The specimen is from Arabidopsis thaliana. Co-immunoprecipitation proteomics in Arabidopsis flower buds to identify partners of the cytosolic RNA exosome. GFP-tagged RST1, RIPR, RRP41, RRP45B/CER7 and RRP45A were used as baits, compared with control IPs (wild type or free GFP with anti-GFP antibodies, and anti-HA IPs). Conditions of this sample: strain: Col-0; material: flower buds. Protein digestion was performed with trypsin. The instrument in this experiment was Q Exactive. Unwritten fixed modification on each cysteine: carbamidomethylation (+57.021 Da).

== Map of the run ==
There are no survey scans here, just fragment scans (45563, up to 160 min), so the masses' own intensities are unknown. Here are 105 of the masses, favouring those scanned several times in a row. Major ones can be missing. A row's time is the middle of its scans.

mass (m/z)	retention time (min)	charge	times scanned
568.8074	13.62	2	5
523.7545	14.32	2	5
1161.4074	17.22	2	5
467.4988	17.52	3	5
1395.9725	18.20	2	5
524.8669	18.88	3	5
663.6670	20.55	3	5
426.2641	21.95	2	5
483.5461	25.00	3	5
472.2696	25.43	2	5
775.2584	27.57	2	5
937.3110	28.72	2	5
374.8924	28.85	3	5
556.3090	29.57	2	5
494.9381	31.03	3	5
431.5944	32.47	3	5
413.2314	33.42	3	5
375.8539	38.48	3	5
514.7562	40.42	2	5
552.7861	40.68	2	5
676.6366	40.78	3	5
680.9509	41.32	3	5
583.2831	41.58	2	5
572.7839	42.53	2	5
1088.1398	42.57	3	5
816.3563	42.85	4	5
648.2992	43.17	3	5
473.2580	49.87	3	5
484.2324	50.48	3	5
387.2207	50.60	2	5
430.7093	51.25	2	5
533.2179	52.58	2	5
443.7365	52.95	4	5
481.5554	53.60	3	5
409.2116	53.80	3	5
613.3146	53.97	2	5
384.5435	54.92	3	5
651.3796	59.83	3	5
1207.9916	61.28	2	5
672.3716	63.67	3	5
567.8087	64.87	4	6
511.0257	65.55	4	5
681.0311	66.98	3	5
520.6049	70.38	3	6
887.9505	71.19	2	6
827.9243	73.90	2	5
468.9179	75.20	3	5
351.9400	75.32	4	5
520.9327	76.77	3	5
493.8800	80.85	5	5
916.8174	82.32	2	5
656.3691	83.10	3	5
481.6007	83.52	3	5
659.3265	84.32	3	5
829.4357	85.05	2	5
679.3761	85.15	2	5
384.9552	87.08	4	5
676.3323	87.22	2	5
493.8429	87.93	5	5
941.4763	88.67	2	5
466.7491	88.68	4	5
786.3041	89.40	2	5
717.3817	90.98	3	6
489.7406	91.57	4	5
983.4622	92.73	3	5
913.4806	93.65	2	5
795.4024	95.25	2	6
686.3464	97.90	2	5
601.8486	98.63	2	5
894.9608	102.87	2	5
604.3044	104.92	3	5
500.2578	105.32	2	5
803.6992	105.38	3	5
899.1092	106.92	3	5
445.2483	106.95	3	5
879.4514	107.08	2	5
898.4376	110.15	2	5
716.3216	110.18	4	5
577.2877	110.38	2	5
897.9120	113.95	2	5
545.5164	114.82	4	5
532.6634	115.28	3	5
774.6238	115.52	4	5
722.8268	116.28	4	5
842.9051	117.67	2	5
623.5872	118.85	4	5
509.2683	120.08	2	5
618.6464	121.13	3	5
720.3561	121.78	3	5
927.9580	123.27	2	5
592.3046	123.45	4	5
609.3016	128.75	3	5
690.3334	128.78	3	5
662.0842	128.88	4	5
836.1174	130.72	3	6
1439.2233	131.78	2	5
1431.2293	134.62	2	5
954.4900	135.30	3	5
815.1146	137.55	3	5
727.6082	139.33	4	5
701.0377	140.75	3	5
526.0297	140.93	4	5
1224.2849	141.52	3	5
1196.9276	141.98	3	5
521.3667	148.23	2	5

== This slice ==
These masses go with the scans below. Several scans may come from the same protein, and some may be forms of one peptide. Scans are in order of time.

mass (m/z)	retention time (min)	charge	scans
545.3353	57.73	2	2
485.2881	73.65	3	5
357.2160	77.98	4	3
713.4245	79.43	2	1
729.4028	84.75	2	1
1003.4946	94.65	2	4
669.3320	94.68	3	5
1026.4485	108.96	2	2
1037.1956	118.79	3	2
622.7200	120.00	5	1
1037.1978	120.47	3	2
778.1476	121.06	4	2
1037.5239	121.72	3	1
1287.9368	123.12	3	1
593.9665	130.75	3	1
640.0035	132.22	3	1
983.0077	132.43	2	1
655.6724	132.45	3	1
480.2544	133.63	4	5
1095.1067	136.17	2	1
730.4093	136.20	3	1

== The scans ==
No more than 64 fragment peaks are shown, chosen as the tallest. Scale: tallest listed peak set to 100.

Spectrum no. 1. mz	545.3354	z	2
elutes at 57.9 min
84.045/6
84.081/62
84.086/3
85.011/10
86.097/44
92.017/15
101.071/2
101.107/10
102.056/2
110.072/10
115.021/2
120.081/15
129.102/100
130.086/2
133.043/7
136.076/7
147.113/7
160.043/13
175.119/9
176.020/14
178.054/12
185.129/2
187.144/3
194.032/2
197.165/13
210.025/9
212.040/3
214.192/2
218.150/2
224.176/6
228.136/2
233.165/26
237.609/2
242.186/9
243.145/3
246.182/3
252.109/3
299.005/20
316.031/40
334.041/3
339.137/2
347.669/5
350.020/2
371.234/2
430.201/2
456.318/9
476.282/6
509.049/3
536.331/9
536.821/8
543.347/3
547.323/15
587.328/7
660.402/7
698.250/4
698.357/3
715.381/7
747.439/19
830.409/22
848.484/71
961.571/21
Peak identities: 84.08 -> Imm-K-NH3; 86.10 -> Imm-L/I; 101.11 -> a1; 175.12 -> y1; 214.19 -> a2; 224.18 -> b2-H2O; 242.19 -> b2; 476.28 -> y4; 536.33 -> precursor-H2O 2+; 536.82 -> precursor-NH3 2+; 543.35 -> b5; 547.32 -> y5; 660.40 -> y6; 747.44 -> y7; 848.48 -> y8; 961.57 -> y9
Shortlist:
  KITSIALSTR (confident, 99%)
From: Uncharacterized protein At4g15545 (At4g15545, Q93W28)

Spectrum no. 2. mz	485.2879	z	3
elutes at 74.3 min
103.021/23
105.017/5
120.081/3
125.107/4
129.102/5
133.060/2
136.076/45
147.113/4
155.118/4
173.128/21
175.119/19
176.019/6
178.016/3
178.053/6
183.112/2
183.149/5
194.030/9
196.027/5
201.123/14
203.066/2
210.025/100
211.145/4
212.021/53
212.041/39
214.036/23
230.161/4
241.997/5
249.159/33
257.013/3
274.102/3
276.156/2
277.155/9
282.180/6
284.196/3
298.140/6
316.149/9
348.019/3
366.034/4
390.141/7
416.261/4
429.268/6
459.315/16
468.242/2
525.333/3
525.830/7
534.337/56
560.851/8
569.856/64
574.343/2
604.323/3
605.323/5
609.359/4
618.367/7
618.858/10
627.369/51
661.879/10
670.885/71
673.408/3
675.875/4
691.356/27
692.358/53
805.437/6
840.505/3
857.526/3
Peak identities: 173.13 -> a2; 175.12 -> y1; 183.11 -> b2-H2O; 183.15 -> internal-PL-CO; 201.12 -> b2; 203.07 -> internal-SD; 211.15 -> internal-PL; 230.16 -> y3 2+; 274.10 -> internal-SDA; 282.18 -> internal-APL; 284.20 -> internal-AIV; 298.14 -> b3-H2O; 316.15 -> b3; 429.27 -> y7 2+; 459.32 -> y3; 525.33 -> y9-H2O 2+; 534.34 -> y9 2+; 560.85 -> y10-H2O 2+; 569.86 -> y10 2+; 574.34 -> y4; 609.36 -> internal-PLAIVD; 618.37 -> y11-H2O 2+; 618.86 -> y11-NH3 2+; 627.37 -> y11 2+; 661.88 -> y12-H2O 2+; 670.89 -> y12 2+; 673.41 -> y5; 840.51 -> y7-NH3; 857.53 -> y7
Shortlist:
  LSDAPLAIVDKRR (confident, 99%)
From: Ribose-phosphate pyrophosphokinase 5, chloroplastic (PRS5, O64888) (or a close relative)

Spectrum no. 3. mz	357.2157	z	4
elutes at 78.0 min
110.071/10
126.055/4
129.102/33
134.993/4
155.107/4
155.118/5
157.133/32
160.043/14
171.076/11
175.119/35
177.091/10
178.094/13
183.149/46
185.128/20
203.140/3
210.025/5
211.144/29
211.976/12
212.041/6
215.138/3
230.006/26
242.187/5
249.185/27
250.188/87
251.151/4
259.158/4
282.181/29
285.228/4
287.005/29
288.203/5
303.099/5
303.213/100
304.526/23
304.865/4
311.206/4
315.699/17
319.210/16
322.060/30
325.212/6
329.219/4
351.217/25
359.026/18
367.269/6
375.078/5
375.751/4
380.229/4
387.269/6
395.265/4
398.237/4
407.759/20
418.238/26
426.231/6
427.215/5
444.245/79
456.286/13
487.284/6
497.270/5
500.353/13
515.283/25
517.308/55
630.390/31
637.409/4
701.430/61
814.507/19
Peak identities: 157.13 -> internal-LA-CO; 175.12 -> y1; 183.15 -> internal-PL-CO; 185.13 -> internal-LA; 211.14 -> internal-PL; 242.19 -> b2; 259.16 -> y4 2+; 282.18 -> internal-APL; 303.21 -> y2; 304.53 -> y8 3+; 311.21 -> b3-H2O; 315.70 -> y5 2+; 329.22 -> b3; 351.22 -> y6 2+; 395.27 -> internal-PLAI; 407.76 -> y7 2+; 418.24 -> y3; 426.23 -> b4-H2O; 427.22 -> b4-NH3; 444.25 -> b4; 456.29 -> y8 2+; 487.28 -> a5; 497.27 -> b5-H2O; 515.28 -> b5; 517.31 -> y4; 630.39 -> y5; 701.43 -> y6; 814.51 -> y7
Shortlist:
  KLSDAPLAIVDKR (confident, 99%)
From: Ribose-phosphate pyrophosphokinase 5, chloroplastic (PRS5, O64888) (or a close relative)

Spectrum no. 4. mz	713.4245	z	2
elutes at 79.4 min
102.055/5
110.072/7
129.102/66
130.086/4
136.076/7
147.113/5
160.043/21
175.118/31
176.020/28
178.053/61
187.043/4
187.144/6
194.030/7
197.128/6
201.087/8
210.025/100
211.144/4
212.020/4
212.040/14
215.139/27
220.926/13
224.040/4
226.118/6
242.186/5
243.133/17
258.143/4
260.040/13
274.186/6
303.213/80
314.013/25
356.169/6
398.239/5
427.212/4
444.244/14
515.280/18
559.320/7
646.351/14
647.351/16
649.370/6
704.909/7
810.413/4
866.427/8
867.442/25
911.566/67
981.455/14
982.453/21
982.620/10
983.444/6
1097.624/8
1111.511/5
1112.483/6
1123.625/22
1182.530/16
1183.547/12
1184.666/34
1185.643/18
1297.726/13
Same neutral mass as scan 3, in a different charge state. The peaks in common include scan 3's b2, b4, b5, y1 and y2.
Peak identities: 175.12 -> y1; 242.19 -> b2; 303.21 -> y2; 427.21 -> b4-NH3; 444.24 -> b4; 515.28 -> b5; 649.37 -> y12 2+; 704.91 -> precursor-NH3 2+; 911.57 -> y8; 982.62 -> y9; 1097.62 -> y10; 1123.63 -> b11; 1184.67 -> y11; 1297.73 -> y12
Shortlist:
  KLSDAPLAIVDKR (confident, 99%)
From: Ribose-phosphate pyrophosphokinase 5, chloroplastic (PRS5, O64888) (or a close relative)

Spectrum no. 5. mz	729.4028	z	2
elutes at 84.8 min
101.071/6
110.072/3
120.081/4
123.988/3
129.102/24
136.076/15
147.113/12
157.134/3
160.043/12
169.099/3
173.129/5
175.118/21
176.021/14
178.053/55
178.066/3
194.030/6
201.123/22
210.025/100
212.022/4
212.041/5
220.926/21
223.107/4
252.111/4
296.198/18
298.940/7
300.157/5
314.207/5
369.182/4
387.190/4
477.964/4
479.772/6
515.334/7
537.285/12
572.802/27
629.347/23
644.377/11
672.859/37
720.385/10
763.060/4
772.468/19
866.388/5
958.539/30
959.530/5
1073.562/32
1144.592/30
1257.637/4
Peak identities: 173.13 -> a2; 175.12 -> y1; 201.12 -> b2; 296.20 -> b3-H2O; 300.16 -> internal-LAD; 314.21 -> b3; 387.19 -> internal-EKE; 479.77 -> y8 2+; 515.33 -> y4; 537.29 -> y9 2+; 572.80 -> y10 2+; 629.35 -> y11 2+; 644.38 -> y5; 672.86 -> y12 2+; 720.39 -> precursor-H2O 2+; 772.47 -> y6; 958.54 -> y8; 1073.56 -> y9; 1144.59 -> y10
Shortlist:
  LSLADGEKENLIR (confident, 99%)
From: Uncharacterized protein At4g15545 (At4g15545, Q93W28)

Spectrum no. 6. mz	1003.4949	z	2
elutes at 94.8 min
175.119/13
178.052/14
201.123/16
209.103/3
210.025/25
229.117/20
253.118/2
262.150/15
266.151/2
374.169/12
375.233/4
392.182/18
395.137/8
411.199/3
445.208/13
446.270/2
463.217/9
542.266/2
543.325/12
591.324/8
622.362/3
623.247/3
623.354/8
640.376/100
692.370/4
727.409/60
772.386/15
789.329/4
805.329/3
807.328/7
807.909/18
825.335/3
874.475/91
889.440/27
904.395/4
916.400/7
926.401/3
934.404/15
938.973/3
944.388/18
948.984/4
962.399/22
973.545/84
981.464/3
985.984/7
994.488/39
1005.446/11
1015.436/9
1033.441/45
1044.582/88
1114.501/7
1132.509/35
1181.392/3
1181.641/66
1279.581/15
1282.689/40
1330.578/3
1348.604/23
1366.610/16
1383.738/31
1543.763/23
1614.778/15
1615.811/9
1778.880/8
Peak identities: 175.12 -> y1; 201.12 -> a2; 209.10 -> internal-HA; 229.12 -> b2; 262.15 -> y2; 266.15 -> internal-PPA; 374.17 -> b3-H2O; 375.23 -> y3; 392.18 -> b3; 395.14 -> internal-YAC; 411.20 -> internal-TTHA; 445.21 -> b4-H2O; 446.27 -> y4; 463.22 -> b4; 543.33 -> y5; 591.32 -> y11 2+; 622.36 -> y6-H2O; 623.25 -> b5; 623.35 -> y6-NH3; 640.38 -> y6; 692.37 -> y13 2+; 727.41 -> y7; 772.39 -> y14 2+; 807.33 -> b7-H2O; 807.91 -> y15 2+; 825.34 -> b7; 874.48 -> y8; 889.44 -> y16 2+; 934.40 -> a8; 938.97 -> y17 2+; 944.39 -> b8-H2O; 962.40 -> b8; 973.55 -> y9; 994.49 -> precursor-H2O 2+; 1005.45 -> a9; 1015.44 -> b9-H2O; 1033.44 -> b9; 1044.58 -> y10; 1114.50 -> b10-H2O; 1132.51 -> b10; 1181.64 -> y11; 1279.58 -> b11; 1282.69 -> y12; 1348.60 -> b12-H2O; 1366.61 -> b12; 1383.74 -> y13; 1543.76 -> y14
Shortlist:
  EVYACTTHAVFSPPAISR (confident, 99%)
From: Ribose-phosphate pyrophosphokinase 5, chloroplastic (PRS5, O64888)

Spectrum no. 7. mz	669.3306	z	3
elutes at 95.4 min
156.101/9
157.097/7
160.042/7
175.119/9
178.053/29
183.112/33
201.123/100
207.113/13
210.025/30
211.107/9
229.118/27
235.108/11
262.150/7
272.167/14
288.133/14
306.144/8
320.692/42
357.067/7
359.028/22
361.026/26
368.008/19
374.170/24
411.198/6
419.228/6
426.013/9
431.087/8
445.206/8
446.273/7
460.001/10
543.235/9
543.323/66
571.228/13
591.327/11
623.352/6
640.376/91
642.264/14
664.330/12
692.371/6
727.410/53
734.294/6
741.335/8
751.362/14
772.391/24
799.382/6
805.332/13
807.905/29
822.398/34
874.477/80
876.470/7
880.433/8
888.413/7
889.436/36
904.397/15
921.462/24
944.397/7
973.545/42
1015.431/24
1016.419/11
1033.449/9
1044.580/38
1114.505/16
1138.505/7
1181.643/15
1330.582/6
Same neutral mass as scan 6, at another charge. The peaks in common include that scan's y9, y10, y11, y11 2+, y13 2+, y14 2+, y15 2+ and y16 2+.
Peak identities: 175.12 -> y1; 201.12 -> a2; 207.11 -> internal-YA-CO; 211.11 -> b2-H2O; 229.12 -> b2; 235.11 -> internal-YA; 262.15 -> y2; 272.17 -> y5 2+; 320.69 -> y6 2+; 374.17 -> b3-H2O; 411.20 -> internal-TTHA; 445.21 -> b4-H2O; 446.27 -> y4; 543.32 -> y5; 591.33 -> y11 2+; 623.35 -> y6-NH3; 640.38 -> y6; 692.37 -> y13 2+; 727.41 -> y7; 772.39 -> y14 2+; 807.91 -> y15 2+; 874.48 -> y8; 880.43 -> y16-H2O 2+; 889.44 -> y16 2+; 944.40 -> b8-H2O; 973.55 -> y9; 1015.43 -> b9-H2O; 1033.45 -> b9; 1044.58 -> y10; 1114.51 -> b10-H2O; 1181.64 -> y11
Shortlist:
  EVYACTTHAVFSPPAISR (confident, 99%)
From: Ribose-phosphate pyrophosphokinase 5, chloroplastic (PRS5, O64888)

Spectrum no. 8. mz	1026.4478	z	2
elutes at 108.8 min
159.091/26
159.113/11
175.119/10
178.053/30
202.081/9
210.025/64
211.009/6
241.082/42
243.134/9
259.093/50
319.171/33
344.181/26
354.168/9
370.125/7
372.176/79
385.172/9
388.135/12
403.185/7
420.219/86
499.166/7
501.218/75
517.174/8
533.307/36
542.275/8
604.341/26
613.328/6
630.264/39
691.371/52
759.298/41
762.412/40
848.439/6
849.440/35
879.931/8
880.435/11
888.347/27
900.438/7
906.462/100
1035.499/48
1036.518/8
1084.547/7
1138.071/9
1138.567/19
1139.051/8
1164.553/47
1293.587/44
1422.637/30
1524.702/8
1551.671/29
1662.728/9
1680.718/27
Peak identities: 175.12 -> y1; 241.08 -> b2-H2O; 243.13 -> internal-EI; 259.09 -> b2; 319.17 -> y3; 344.18 -> a3; 354.17 -> b3-H2O; 370.13 -> internal-EEE-H2O; 372.18 -> b3; 388.14 -> internal-EEE; 420.22 -> y4; 501.22 -> b4; 517.17 -> internal-EEEE; 533.31 -> y5; 604.34 -> y6; 630.26 -> b5; 691.37 -> y7; 759.30 -> b6; 762.41 -> y8; 849.44 -> y9; 888.35 -> b7; 906.46 -> y10; 1035.50 -> y11; 1164.55 -> y12; 1293.59 -> y13; 1422.64 -> y14; 1551.67 -> y15; 1662.73 -> y16-H2O; 1680.72 -> y16
Shortlist:
  [Acetyl]-SEIEEEEEEGSASAITGSR (confident, 99%)
From: Uncharacterized protein At4g15545 (At4g15545, Q93W28)

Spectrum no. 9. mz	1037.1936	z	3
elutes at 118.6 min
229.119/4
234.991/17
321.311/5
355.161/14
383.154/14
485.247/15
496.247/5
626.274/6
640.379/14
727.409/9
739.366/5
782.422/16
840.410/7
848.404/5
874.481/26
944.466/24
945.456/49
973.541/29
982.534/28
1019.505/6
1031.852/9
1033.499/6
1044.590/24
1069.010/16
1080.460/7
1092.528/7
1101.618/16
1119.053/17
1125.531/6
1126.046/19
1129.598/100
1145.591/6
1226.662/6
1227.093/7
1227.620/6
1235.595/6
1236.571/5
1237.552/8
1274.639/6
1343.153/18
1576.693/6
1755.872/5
Against scan 6, the neutral mass is about 1103.58 Da heavier. The peaks in common include scan 6's y6, y7, y8, y9 and y10.
Peak identities: 640.38 -> y6; 727.41 -> y7; 874.48 -> y8; 973.54 -> y9; 1033.50 -> b19 2+; 1044.59 -> y10; 1069.01 -> b20 2+; 1145.59 -> y21 2+; 1227.09 -> b23-NH3 2+; 1235.60 -> b23 2+
Shortlist:
  GAALLHQEGAREVYACTTHAVFSPPAISR (possible, 60%)
From: Ribose-phosphate pyrophosphokinase 5, chloroplastic (PRS5, O64888), if the peptide is right

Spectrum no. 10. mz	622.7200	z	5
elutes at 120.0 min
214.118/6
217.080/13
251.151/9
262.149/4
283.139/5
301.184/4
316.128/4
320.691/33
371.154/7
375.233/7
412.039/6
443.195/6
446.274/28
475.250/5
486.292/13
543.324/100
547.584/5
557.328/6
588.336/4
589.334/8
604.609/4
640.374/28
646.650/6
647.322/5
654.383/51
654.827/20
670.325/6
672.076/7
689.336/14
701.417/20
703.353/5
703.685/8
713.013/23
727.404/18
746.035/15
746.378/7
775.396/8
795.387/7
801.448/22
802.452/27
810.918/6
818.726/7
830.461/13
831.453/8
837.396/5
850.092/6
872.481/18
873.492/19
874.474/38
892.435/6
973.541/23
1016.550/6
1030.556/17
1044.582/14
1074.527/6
Relative to scan 6, this peptide measures about 1103.59 Da heavier. Shared peaks include scan 6's y3, y4, y5, y6, y7, y8, y9 and y10.
Peak identities: 251.15 -> internal-LH; 262.15 -> y2; 320.69 -> y6 2+; 375.23 -> y3; 446.27 -> y4; 543.32 -> y5; 640.37 -> y6; 689.34 -> b19 3+; 713.01 -> b20 3+; 727.40 -> y7; 746.04 -> b21 3+; 775.40 -> b15-NH3 2+; 874.47 -> y8; 973.54 -> y9; 1044.58 -> y10
Shortlist:
  GAALLHQEGAREVYACTTHAVFSPPAISR (probable, 90%)
From: Ribose-phosphate pyrophosphokinase 5, chloroplastic (PRS5, O64888)

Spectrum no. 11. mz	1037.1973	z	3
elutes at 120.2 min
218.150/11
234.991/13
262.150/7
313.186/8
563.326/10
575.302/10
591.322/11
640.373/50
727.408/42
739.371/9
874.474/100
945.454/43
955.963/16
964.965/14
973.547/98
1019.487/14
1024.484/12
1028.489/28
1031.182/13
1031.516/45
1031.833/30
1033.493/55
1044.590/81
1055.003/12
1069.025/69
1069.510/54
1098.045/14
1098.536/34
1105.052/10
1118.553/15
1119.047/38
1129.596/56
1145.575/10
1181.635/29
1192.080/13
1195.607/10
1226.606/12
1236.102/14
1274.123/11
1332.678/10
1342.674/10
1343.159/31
The same neutral mass as scan 10, in a different charge state and at about the same time. Recurring here: that scan's y2, y6, y7, y8, y9 and y10.
Peak identities: 262.15 -> y2; 313.19 -> b4; 563.33 -> b6; 591.32 -> y11 2+; 640.37 -> y6; 727.41 -> y7; 739.37 -> b14-H2O 2+; 874.47 -> y8; 955.96 -> b18-H2O 2+; 964.97 -> b18 2+; 973.55 -> y9; 1024.48 -> b19-H2O 2+; 1031.18 -> precursor-H2O 3+; 1031.52 -> precursor-NH3 3+; 1033.49 -> b19 2+; 1044.59 -> y10; 1069.03 -> b20 2+; 1118.55 -> b21 2+; 1119.05 -> b21 2+ 13C; 1145.58 -> y21 2+; 1181.64 -> y11; 1192.08 -> b22 2+; 1226.61 -> b23-H2O 2+; 1274.12 -> y23 2+; 1332.68 -> b13; 1342.67 -> y24 2+
Shortlist:
  GAALLHQEGAREVYACTTHAVFSPPAISR (probable, 90%)
From: Ribose-phosphate pyrophosphokinase 5, chloroplastic (PRS5, O64888)

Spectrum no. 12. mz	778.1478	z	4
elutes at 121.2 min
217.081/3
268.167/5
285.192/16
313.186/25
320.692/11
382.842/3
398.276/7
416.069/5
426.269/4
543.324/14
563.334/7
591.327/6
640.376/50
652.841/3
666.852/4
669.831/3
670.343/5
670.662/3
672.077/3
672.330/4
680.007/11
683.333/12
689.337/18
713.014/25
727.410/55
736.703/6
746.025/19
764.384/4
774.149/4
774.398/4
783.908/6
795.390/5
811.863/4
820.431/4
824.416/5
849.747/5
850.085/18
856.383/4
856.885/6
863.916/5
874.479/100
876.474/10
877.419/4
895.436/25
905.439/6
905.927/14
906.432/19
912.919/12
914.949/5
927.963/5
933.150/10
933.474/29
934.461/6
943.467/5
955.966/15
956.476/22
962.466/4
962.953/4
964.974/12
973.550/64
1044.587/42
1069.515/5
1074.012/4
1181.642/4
The same neutral mass as scan 10, at another charge. Shared peaks include that scan's b21 3+, y5, y6, y6 2+, y7, y8, y9 and y10.
Peak identities: 285.19 -> a4; 313.19 -> b4; 320.69 -> y6 2+; 398.28 -> a5; 426.27 -> b5; 543.32 -> y5; 563.33 -> b6; 591.33 -> y11 2+; 640.38 -> y6; 666.85 -> b13 2+; 689.34 -> b19 3+; 713.01 -> b20 3+; 727.41 -> y7; 746.03 -> b21 3+; 783.91 -> b15 2+; 820.43 -> b8; 849.75 -> y23 3+; 863.92 -> b16 2+; 874.48 -> y8; 895.44 -> y24 3+; 905.44 -> b17-H2O 2+; 905.93 -> b17-NH3 2+; 906.43 -> b17-NH3 2+ 13C; 933.15 -> y25 3+; 955.97 -> b18-H2O 2+; 956.48 -> b18-H2O 2+ 13C; 964.97 -> b18 2+; 973.55 -> y9; 1044.59 -> y10; 1181.64 -> y11
Shortlist:
  GAALLHQEGAREVYACTTHAVFSPPAISR (confident, 99%)
From: Ribose-phosphate pyrophosphokinase 5, chloroplastic (PRS5, O64888)

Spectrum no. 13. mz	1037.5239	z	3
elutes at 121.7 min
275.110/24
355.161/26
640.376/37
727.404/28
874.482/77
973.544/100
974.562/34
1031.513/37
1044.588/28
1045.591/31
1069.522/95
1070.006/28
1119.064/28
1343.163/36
Peak identities: 640.38 -> y6; 727.40 -> y7; 874.48 -> y8; 973.54 -> y9; 1031.51 -> precursor-H2O 3+; 1044.59 -> y10; 1045.59 -> y10 13C; 1069.52 -> b20 2+; 1119.06 -> b21 2+; 1343.16 -> y24 2+
Shortlist:
  GAALLHQ[Deamidated]EGAREVYACTTHAVFSPPAISR (possible, 45%)
From: Ribose-phosphate pyrophosphokinase 5, chloroplastic (PRS5, O64888), if the peptide is right

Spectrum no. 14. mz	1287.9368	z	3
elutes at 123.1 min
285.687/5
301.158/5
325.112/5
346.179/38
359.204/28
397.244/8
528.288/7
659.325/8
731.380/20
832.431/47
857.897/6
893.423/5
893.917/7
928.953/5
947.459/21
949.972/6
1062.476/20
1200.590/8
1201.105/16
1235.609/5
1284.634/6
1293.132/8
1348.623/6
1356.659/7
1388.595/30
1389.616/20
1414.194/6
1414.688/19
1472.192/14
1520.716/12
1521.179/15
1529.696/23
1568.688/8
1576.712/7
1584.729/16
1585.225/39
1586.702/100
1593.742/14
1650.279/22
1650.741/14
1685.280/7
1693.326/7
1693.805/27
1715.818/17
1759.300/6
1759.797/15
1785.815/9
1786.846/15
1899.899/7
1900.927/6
Peak identities: 346.18 -> b3; 359.20 -> y3; 659.33 -> b6-H2O; 731.38 -> y6; 832.43 -> y7; 857.90 -> y15 2+; 893.42 -> y16 2+; 893.92 -> y16 2+ 13C; 947.46 -> y8; 949.97 -> y17 2+; 1062.48 -> y9; 1235.61 -> y23 2+; 1356.66 -> y25 2+; 1388.60 -> y12; 1414.19 -> y26 2+; 1414.69 -> y26 2+ 13C; 1520.72 -> y28-NH3 2+; 1568.69 -> y14-H2O; 1584.73 -> y29-NH3 2+; 1585.23 -> y29-NH3 2+ 13C; 1586.70 -> y14; 1785.82 -> y16
Shortlist:
  TLMMSLQDDDQNAGTTQIIAKPTPNDDDTPFQPSR (probable, 90%)
From: Uncharacterized protein At4g15545 (At4g15545, Q93W28)

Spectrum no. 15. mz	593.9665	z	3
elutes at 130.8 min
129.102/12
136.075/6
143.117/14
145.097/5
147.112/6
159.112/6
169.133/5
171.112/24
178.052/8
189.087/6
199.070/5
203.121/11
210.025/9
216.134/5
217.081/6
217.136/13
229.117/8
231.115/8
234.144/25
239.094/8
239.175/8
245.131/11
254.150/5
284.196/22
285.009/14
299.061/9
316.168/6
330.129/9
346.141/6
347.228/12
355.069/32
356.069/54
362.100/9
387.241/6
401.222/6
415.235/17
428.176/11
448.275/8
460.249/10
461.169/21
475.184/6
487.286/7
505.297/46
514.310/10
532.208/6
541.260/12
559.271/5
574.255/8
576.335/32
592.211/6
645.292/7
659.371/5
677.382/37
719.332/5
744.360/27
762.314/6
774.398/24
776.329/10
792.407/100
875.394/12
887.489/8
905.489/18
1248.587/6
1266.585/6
Peak identities: 129.10 -> y1-H2O; 143.12 -> a2; 147.11 -> y1; 171.11 -> b2; 189.09 -> internal-DT-CO; 199.07 -> internal-DT-H2O; 203.12 -> internal-MV-CO; 216.13 -> y2-H2O; 217.08 -> internal-DT; 217.14 -> internal-IM-CO; 229.12 -> internal-ID; 231.12 -> internal-MV; 234.14 -> y2; 245.13 -> internal-IM; 284.20 -> b3; 316.17 -> internal-AIM; 330.13 -> internal-VDD; 346.14 -> internal-MVD; 347.23 -> y3; 362.10 -> internal-DDM; 387.24 -> a4; 415.24 -> b4; 448.28 -> y4; 461.17 -> internal-MVDD; 475.18 -> internal-DDMI; 487.29 -> y5-H2O; 505.30 -> y5; 514.31 -> b5; 576.34 -> y6; 659.37 -> y7-H2O; 677.38 -> y7; 744.36 -> b7; 774.40 -> y8-H2O; 792.41 -> y8; 875.39 -> b8; 887.49 -> y9-H2O; 905.49 -> y9; 1266.59 -> y12
Shortlist:
  VAIMVDDMIDTAGTISK (confident, 99%)
From: Ribose-phosphate pyrophosphokinase 5, chloroplastic (PRS5, O64888)

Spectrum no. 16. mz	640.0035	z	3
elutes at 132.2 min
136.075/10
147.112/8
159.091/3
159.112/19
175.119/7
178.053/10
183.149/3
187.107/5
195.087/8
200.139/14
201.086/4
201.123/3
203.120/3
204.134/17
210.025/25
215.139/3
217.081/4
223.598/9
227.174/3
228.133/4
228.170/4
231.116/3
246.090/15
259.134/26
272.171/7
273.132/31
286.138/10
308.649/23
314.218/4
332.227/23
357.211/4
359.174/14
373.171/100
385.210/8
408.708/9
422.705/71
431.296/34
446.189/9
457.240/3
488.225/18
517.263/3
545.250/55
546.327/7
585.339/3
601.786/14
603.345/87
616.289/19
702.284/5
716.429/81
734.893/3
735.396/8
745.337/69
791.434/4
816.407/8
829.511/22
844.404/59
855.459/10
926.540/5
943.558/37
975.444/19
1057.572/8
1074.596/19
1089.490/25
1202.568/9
Peak identities: 147.11 -> y1; 187.11 -> y2-NH3; 195.09 -> b2; 200.14 -> internal-NL-CO; 201.09 -> internal-AE; 203.12 -> internal-VM-CO; 204.13 -> y2; 223.60 -> b4 2+; 227.17 -> internal-LI; 228.13 -> internal-NL; 228.17 -> internal-VK; 231.12 -> internal-VM; 246.09 -> internal-MN; 273.13 -> b5 2+; 286.14 -> internal-IGD; 308.65 -> b6 2+; 314.22 -> y3-H2O; 332.23 -> y3; 359.17 -> internal-MNL; 373.17 -> b7 2+; 385.21 -> internal-IGDV; 422.71 -> b8 2+; 431.30 -> y4; 446.19 -> b4; 488.23 -> b9 2+; 546.33 -> y5; 585.34 -> y6-H2O; 601.79 -> b11 2+; 603.35 -> y6; 616.29 -> b6; 716.43 -> y7; 745.34 -> b7; 816.41 -> a8; 829.51 -> y8; 844.40 -> b8; 943.56 -> y9; 975.44 -> b9; 1057.57 -> y10-NH3; 1074.60 -> y10; 1089.49 -> b10; 1202.57 -> b11
Shortlist:
  HGHNVAEVMNLIGDVKGK (confident, 99%)
From: Ribose-phosphate pyrophosphokinase 5, chloroplastic (PRS5, O64888) (or a close relative)

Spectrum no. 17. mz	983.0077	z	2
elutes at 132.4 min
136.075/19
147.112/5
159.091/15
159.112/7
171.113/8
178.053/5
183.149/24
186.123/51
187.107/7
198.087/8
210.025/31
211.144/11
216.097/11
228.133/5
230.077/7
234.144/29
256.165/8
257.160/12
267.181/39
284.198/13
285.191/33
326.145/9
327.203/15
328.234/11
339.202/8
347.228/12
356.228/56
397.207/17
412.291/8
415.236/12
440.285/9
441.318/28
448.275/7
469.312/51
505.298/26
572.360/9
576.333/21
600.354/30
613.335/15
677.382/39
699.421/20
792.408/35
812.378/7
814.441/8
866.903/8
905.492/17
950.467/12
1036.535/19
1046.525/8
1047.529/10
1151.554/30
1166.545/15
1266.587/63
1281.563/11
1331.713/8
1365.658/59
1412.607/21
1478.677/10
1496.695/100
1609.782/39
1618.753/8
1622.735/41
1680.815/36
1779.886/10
Compared with scan 15, the neutral mass is about 185.12 Da heavier. Recurring here: scan 15's y3, y4, y5, y6, y7, y8, y9 and y12. Shifted by that mass: scan 15's b2 to 356.23 (b4 here), b3 to 469.31 (b5 here), b4 to 600.35 (b6 here), b5 to 699.42 (b7 here).
Peak identities: 147.11 -> y1; 171.11 -> internal-VA; 186.12 -> b2; 234.14 -> y2; 267.18 -> b3-H2O; 284.20 -> internal-VAI; 285.19 -> b3; 328.23 -> a4; 339.20 -> b4-NH3; 347.23 -> y3; 356.23 -> b4; 412.29 -> internal-KVAI; 415.24 -> internal-VAIM; 441.32 -> a5; 448.28 -> y4; 469.31 -> b5; 505.30 -> y5; 572.36 -> a6; 576.33 -> y6; 600.35 -> b6; 677.38 -> y7; 699.42 -> b7; 792.41 -> y8; 814.44 -> b8; 905.49 -> y9; 1036.54 -> y10; 1151.55 -> y11; 1266.59 -> y12; 1365.66 -> y13; 1478.68 -> y14-H2O; 1496.70 -> y14; 1609.78 -> y15; 1680.82 -> y16; 1779.89 -> y17
Shortlist:
  GKVAIMVDDMIDTAGTISK (confident, 99%)
From: Ribose-phosphate pyrophosphokinase 5, chloroplastic (PRS5, O64888)

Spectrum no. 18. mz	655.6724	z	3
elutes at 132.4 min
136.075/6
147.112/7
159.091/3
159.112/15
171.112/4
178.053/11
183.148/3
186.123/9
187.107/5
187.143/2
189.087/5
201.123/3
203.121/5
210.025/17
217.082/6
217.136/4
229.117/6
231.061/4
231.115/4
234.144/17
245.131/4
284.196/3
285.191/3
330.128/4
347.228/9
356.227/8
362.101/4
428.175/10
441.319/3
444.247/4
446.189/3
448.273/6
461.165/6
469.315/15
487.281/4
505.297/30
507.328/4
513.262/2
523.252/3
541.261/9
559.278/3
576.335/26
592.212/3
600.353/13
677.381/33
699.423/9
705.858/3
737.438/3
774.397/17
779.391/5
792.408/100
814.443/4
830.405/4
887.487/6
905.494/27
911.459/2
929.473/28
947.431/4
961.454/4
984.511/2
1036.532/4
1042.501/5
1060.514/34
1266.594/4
Same neutral mass as scan 17, in a different charge state and at about the same time. Shared peaks include scan 17's y4, y5, y6, y7, y8, y9, y10 and y12.
Peak identities: 147.11 -> y1; 171.11 -> internal-VA; 186.12 -> b2; 189.09 -> internal-DT-CO; 201.12 -> internal-IS; 203.12 -> internal-MV-CO; 217.08 -> internal-DT; 217.14 -> internal-IM-CO; 229.12 -> internal-ID; 231.06 -> internal-DD; 231.12 -> internal-MV; 234.14 -> y2; 245.13 -> internal-IM; 284.20 -> internal-VAI; 285.19 -> b3; 330.13 -> internal-VDD; 347.23 -> y3; 356.23 -> b4; 362.10 -> internal-DDM; 441.32 -> a5; 444.25 -> y9-H2O 2+; 448.27 -> y4; 461.17 -> internal-MVDD; 469.32 -> b5; 505.30 -> y5; 576.34 -> y6; 600.35 -> b6; 677.38 -> y7; 699.42 -> b7; 774.40 -> y8-H2O; 792.41 -> y8; 814.44 -> b8; 887.49 -> y9-H2O; 905.49 -> y9; 911.46 -> b9-H2O; 929.47 -> b9; 1036.53 -> y10; 1042.50 -> b10-H2O; 1060.51 -> b10; 1266.59 -> y12
Shortlist:
  GKVAIMVDDMIDTAGTISK (confident, 99%)
From: Ribose-phosphate pyrophosphokinase 5, chloroplastic (PRS5, O64888)

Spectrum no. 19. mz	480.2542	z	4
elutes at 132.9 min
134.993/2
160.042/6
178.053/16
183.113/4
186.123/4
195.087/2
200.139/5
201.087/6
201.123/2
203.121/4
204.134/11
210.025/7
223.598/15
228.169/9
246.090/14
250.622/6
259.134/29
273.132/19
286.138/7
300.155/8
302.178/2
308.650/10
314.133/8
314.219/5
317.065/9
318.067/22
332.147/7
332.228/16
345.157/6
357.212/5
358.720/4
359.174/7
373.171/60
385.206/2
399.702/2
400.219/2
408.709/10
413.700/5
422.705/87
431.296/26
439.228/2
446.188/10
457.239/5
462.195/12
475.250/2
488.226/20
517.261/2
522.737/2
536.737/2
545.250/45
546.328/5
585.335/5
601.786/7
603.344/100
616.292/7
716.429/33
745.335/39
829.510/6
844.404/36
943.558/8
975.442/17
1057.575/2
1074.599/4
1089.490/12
The same neutral mass as scan 16, in a different charge state. The peaks in common include scan 16's y3, y4, y5, y6, y7, y8, y9 and y10.
Peak identities: 186.12 -> y2-H2O; 195.09 -> b2; 201.09 -> internal-AE; 204.13 -> y2; 223.60 -> b4 2+; 228.17 -> internal-VK; 246.09 -> internal-MN; 273.13 -> b5 2+; 286.14 -> internal-IGD; 300.16 -> internal-VAE; 302.18 -> y6 2+; 308.65 -> b6 2+; 314.13 -> b3-H2O; 314.22 -> y3-H2O; 332.15 -> b3; 332.23 -> y3; 345.16 -> internal-VMN; 358.72 -> y7 2+; 359.17 -> internal-MNL; 373.17 -> b7 2+; 385.21 -> internal-IGDV; 400.22 -> internal-GDVK; 413.70 -> b8-H2O 2+; 422.71 -> b8 2+; 431.30 -> y4; 446.19 -> b4; 488.23 -> b9 2+; 536.74 -> b10-NH3 2+; 546.33 -> y5; 585.34 -> y6-H2O; 601.79 -> b11 2+; 603.34 -> y6; 616.29 -> b6; 716.43 -> y7; 745.34 -> b7; 829.51 -> y8; 844.40 -> b8; 943.56 -> y9; 975.44 -> b9; 1057.58 -> y10-NH3; 1074.60 -> y10; 1089.49 -> b10
Shortlist:
  HGHNVAEVMNLIGDVKGK (confident, 99%)
From: Ribose-phosphate pyrophosphokinase 5, chloroplastic (PRS5, O64888) (or a close relative)

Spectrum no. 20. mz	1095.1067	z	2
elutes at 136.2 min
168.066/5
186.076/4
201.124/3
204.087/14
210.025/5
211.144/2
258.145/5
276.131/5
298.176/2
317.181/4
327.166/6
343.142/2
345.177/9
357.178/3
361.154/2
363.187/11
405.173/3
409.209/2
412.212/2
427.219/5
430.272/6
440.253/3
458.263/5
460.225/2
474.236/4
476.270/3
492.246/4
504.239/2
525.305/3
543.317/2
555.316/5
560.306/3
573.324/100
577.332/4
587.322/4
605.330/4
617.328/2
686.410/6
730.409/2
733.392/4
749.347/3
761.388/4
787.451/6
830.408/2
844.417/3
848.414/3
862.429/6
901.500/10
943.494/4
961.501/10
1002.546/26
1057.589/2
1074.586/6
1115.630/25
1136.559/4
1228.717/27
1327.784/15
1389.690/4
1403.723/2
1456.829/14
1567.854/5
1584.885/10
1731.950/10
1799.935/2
Peak identities: 201.12 -> b2; 211.14 -> internal-IP; 258.15 -> y2-H2O; 298.18 -> internal-PLS; 317.18 -> a4; 327.17 -> b4-H2O; 345.18 -> b4; 357.18 -> internal-QEV; 363.19 -> y3; 427.22 -> internal-PLSE; 440.25 -> b5-H2O; 458.26 -> b5; 476.27 -> y4; 555.32 -> y5-H2O; 573.32 -> y5; 577.33 -> a6; 587.32 -> b6-H2O; 605.33 -> b6; 686.41 -> y6; 733.39 -> b7; 787.45 -> y7; 844.42 -> b8-H2O; 862.43 -> b8; 901.50 -> y8; 943.49 -> b9-H2O; 961.50 -> b9; 1002.55 -> y9; 1074.59 -> b10; 1115.63 -> y10; 1228.72 -> y11; 1327.78 -> y12; 1456.83 -> y13; 1567.85 -> y14-NH3; 1584.89 -> y14; 1731.95 -> y15
Shortlist:
  LSSGLFQEVIITNTIPLSEK (confident, 99%)
From: Ribose-phosphate pyrophosphokinase 5, chloroplastic (PRS5, O64888)

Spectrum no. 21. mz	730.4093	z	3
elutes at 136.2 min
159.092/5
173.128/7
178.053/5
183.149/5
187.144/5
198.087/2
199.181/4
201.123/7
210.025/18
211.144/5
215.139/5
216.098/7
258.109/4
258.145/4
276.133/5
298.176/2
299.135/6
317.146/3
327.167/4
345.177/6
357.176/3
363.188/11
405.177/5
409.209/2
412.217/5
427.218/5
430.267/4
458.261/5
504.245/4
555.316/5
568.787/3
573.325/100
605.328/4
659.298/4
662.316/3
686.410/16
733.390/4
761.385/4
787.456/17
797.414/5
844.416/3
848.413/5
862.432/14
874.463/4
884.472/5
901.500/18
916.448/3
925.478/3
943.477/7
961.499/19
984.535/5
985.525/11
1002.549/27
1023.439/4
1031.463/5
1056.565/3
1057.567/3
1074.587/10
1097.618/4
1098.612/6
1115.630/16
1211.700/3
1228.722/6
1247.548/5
The same neutral mass as scan 20, in a different charge state and at about the same time. The peaks in common include that scan's y3, y5, y6, y7, y8, y9, y10 and y11.
Peak identities: 173.13 -> a2; 183.15 -> internal-IP-CO; 187.14 -> internal-IT-CO; 198.09 -> internal-TN-H2O; 201.12 -> b2; 211.14 -> internal-IP; 215.14 -> internal-IT; 216.10 -> internal-TN; 258.11 -> internal-QE; 258.15 -> y2-H2O; 276.13 -> internal-FQ; 298.18 -> internal-PLS; 299.14 -> internal-TNT-H2O; 317.15 -> internal-TNT; 327.17 -> b4-H2O; 345.18 -> b4; 357.18 -> internal-QEV; 363.19 -> y3; 405.18 -> internal-FQE; 427.22 -> internal-PLSE; 430.27 -> a5; 458.26 -> b5; 504.25 -> internal-FQEV; 555.32 -> y5-H2O; 573.33 -> y5; 605.33 -> b6; 686.41 -> y6; 733.39 -> b7; 787.46 -> y7; 844.42 -> b8-H2O; 862.43 -> b8; 884.47 -> y8-NH3; 901.50 -> y8; 961.50 -> b9; 984.54 -> y9-H2O; 985.53 -> y9-NH3; 1002.55 -> y9; 1056.57 -> b10-H2O; 1057.57 -> b10-NH3; 1074.59 -> b10; 1097.62 -> y10-H2O; 1098.61 -> y10-NH3; 1115.63 -> y10; 1211.70 -> y11-NH3; 1228.72 -> y11
Shortlist:
  LSSGLFQEVIITNTIPLSEK (confident, 99%)
From: Ribose-phosphate pyrophosphokinase 5, chloroplastic (PRS5, O64888)

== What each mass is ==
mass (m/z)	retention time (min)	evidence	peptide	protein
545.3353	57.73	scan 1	KITSIALSTR	At4g15545
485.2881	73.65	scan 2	LSDAPLAIVDKRR	PRS5 (or a close relative)
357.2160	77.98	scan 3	KLSDAPLAIVDKR	PRS5 (or a close relative)
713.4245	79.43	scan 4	KLSDAPLAIVDKR	PRS5 (or a close relative)
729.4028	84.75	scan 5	LSLADGEKENLIR	At4g15545
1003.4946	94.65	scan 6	EVYACTTHAVFSPPAISR	PRS5
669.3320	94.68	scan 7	EVYACTTHAVFSPPAISR	PRS5
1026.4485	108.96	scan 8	[Acetyl]-SEIEEEEEEGSASAITGSR	At4g15545
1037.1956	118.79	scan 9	GAALLHQEGAREVYACTTHAVFSPPAISR (uncertain)	PRS5, if the peptide is right
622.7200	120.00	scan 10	GAALLHQEGAREVYACTTHAVFSPPAISR	PRS5
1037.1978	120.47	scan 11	GAALLHQEGAREVYACTTHAVFSPPAISR	PRS5
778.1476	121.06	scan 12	GAALLHQEGAREVYACTTHAVFSPPAISR	PRS5
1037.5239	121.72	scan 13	GAALLHQ[Deamidated]EGAREVYACTTHAVFSPPAISR (only a guess)	PRS5, if the peptide is right
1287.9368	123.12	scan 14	TLMMSLQDDDQNAGTTQIIAKPTPNDDDTPFQPSR	At4g15545
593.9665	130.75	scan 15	VAIMVDDMIDTAGTISK	PRS5
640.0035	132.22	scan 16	HGHNVAEVMNLIGDVKGK	PRS5 (or a close relative)
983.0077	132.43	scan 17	GKVAIMVDDMIDTAGTISK	PRS5
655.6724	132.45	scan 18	GKVAIMVDDMIDTAGTISK	PRS5
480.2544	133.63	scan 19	HGHNVAEVMNLIGDVKGK	PRS5 (or a close relative)
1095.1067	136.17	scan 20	LSSGLFQEVIITNTIPLSEK	PRS5
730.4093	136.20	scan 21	LSSGLFQEVIITNTIPLSEK	PRS5

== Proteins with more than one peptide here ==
- Scans 1, 5, 8 and 14: 4 peptides of Uncharacterized protein At4g15545 (At4g15545, Q93W28). These scans cover residues 2-20, 45-54, 97-109 and 134-168 of its 337 residues.
- Scans 2, 3, 4, 6, 7, 10, 11, 12, 15, 16, 17, 18, 19, 20 and 21: 8 peptides of Ribose-phosphate pyrophosphokinase 5, chloroplastic (PRS5, O64888). These scans cover residues 258-355 of its 394 residues. 3 of the peptides could also come from a close relative. Scans 9 and 13 may belong here too.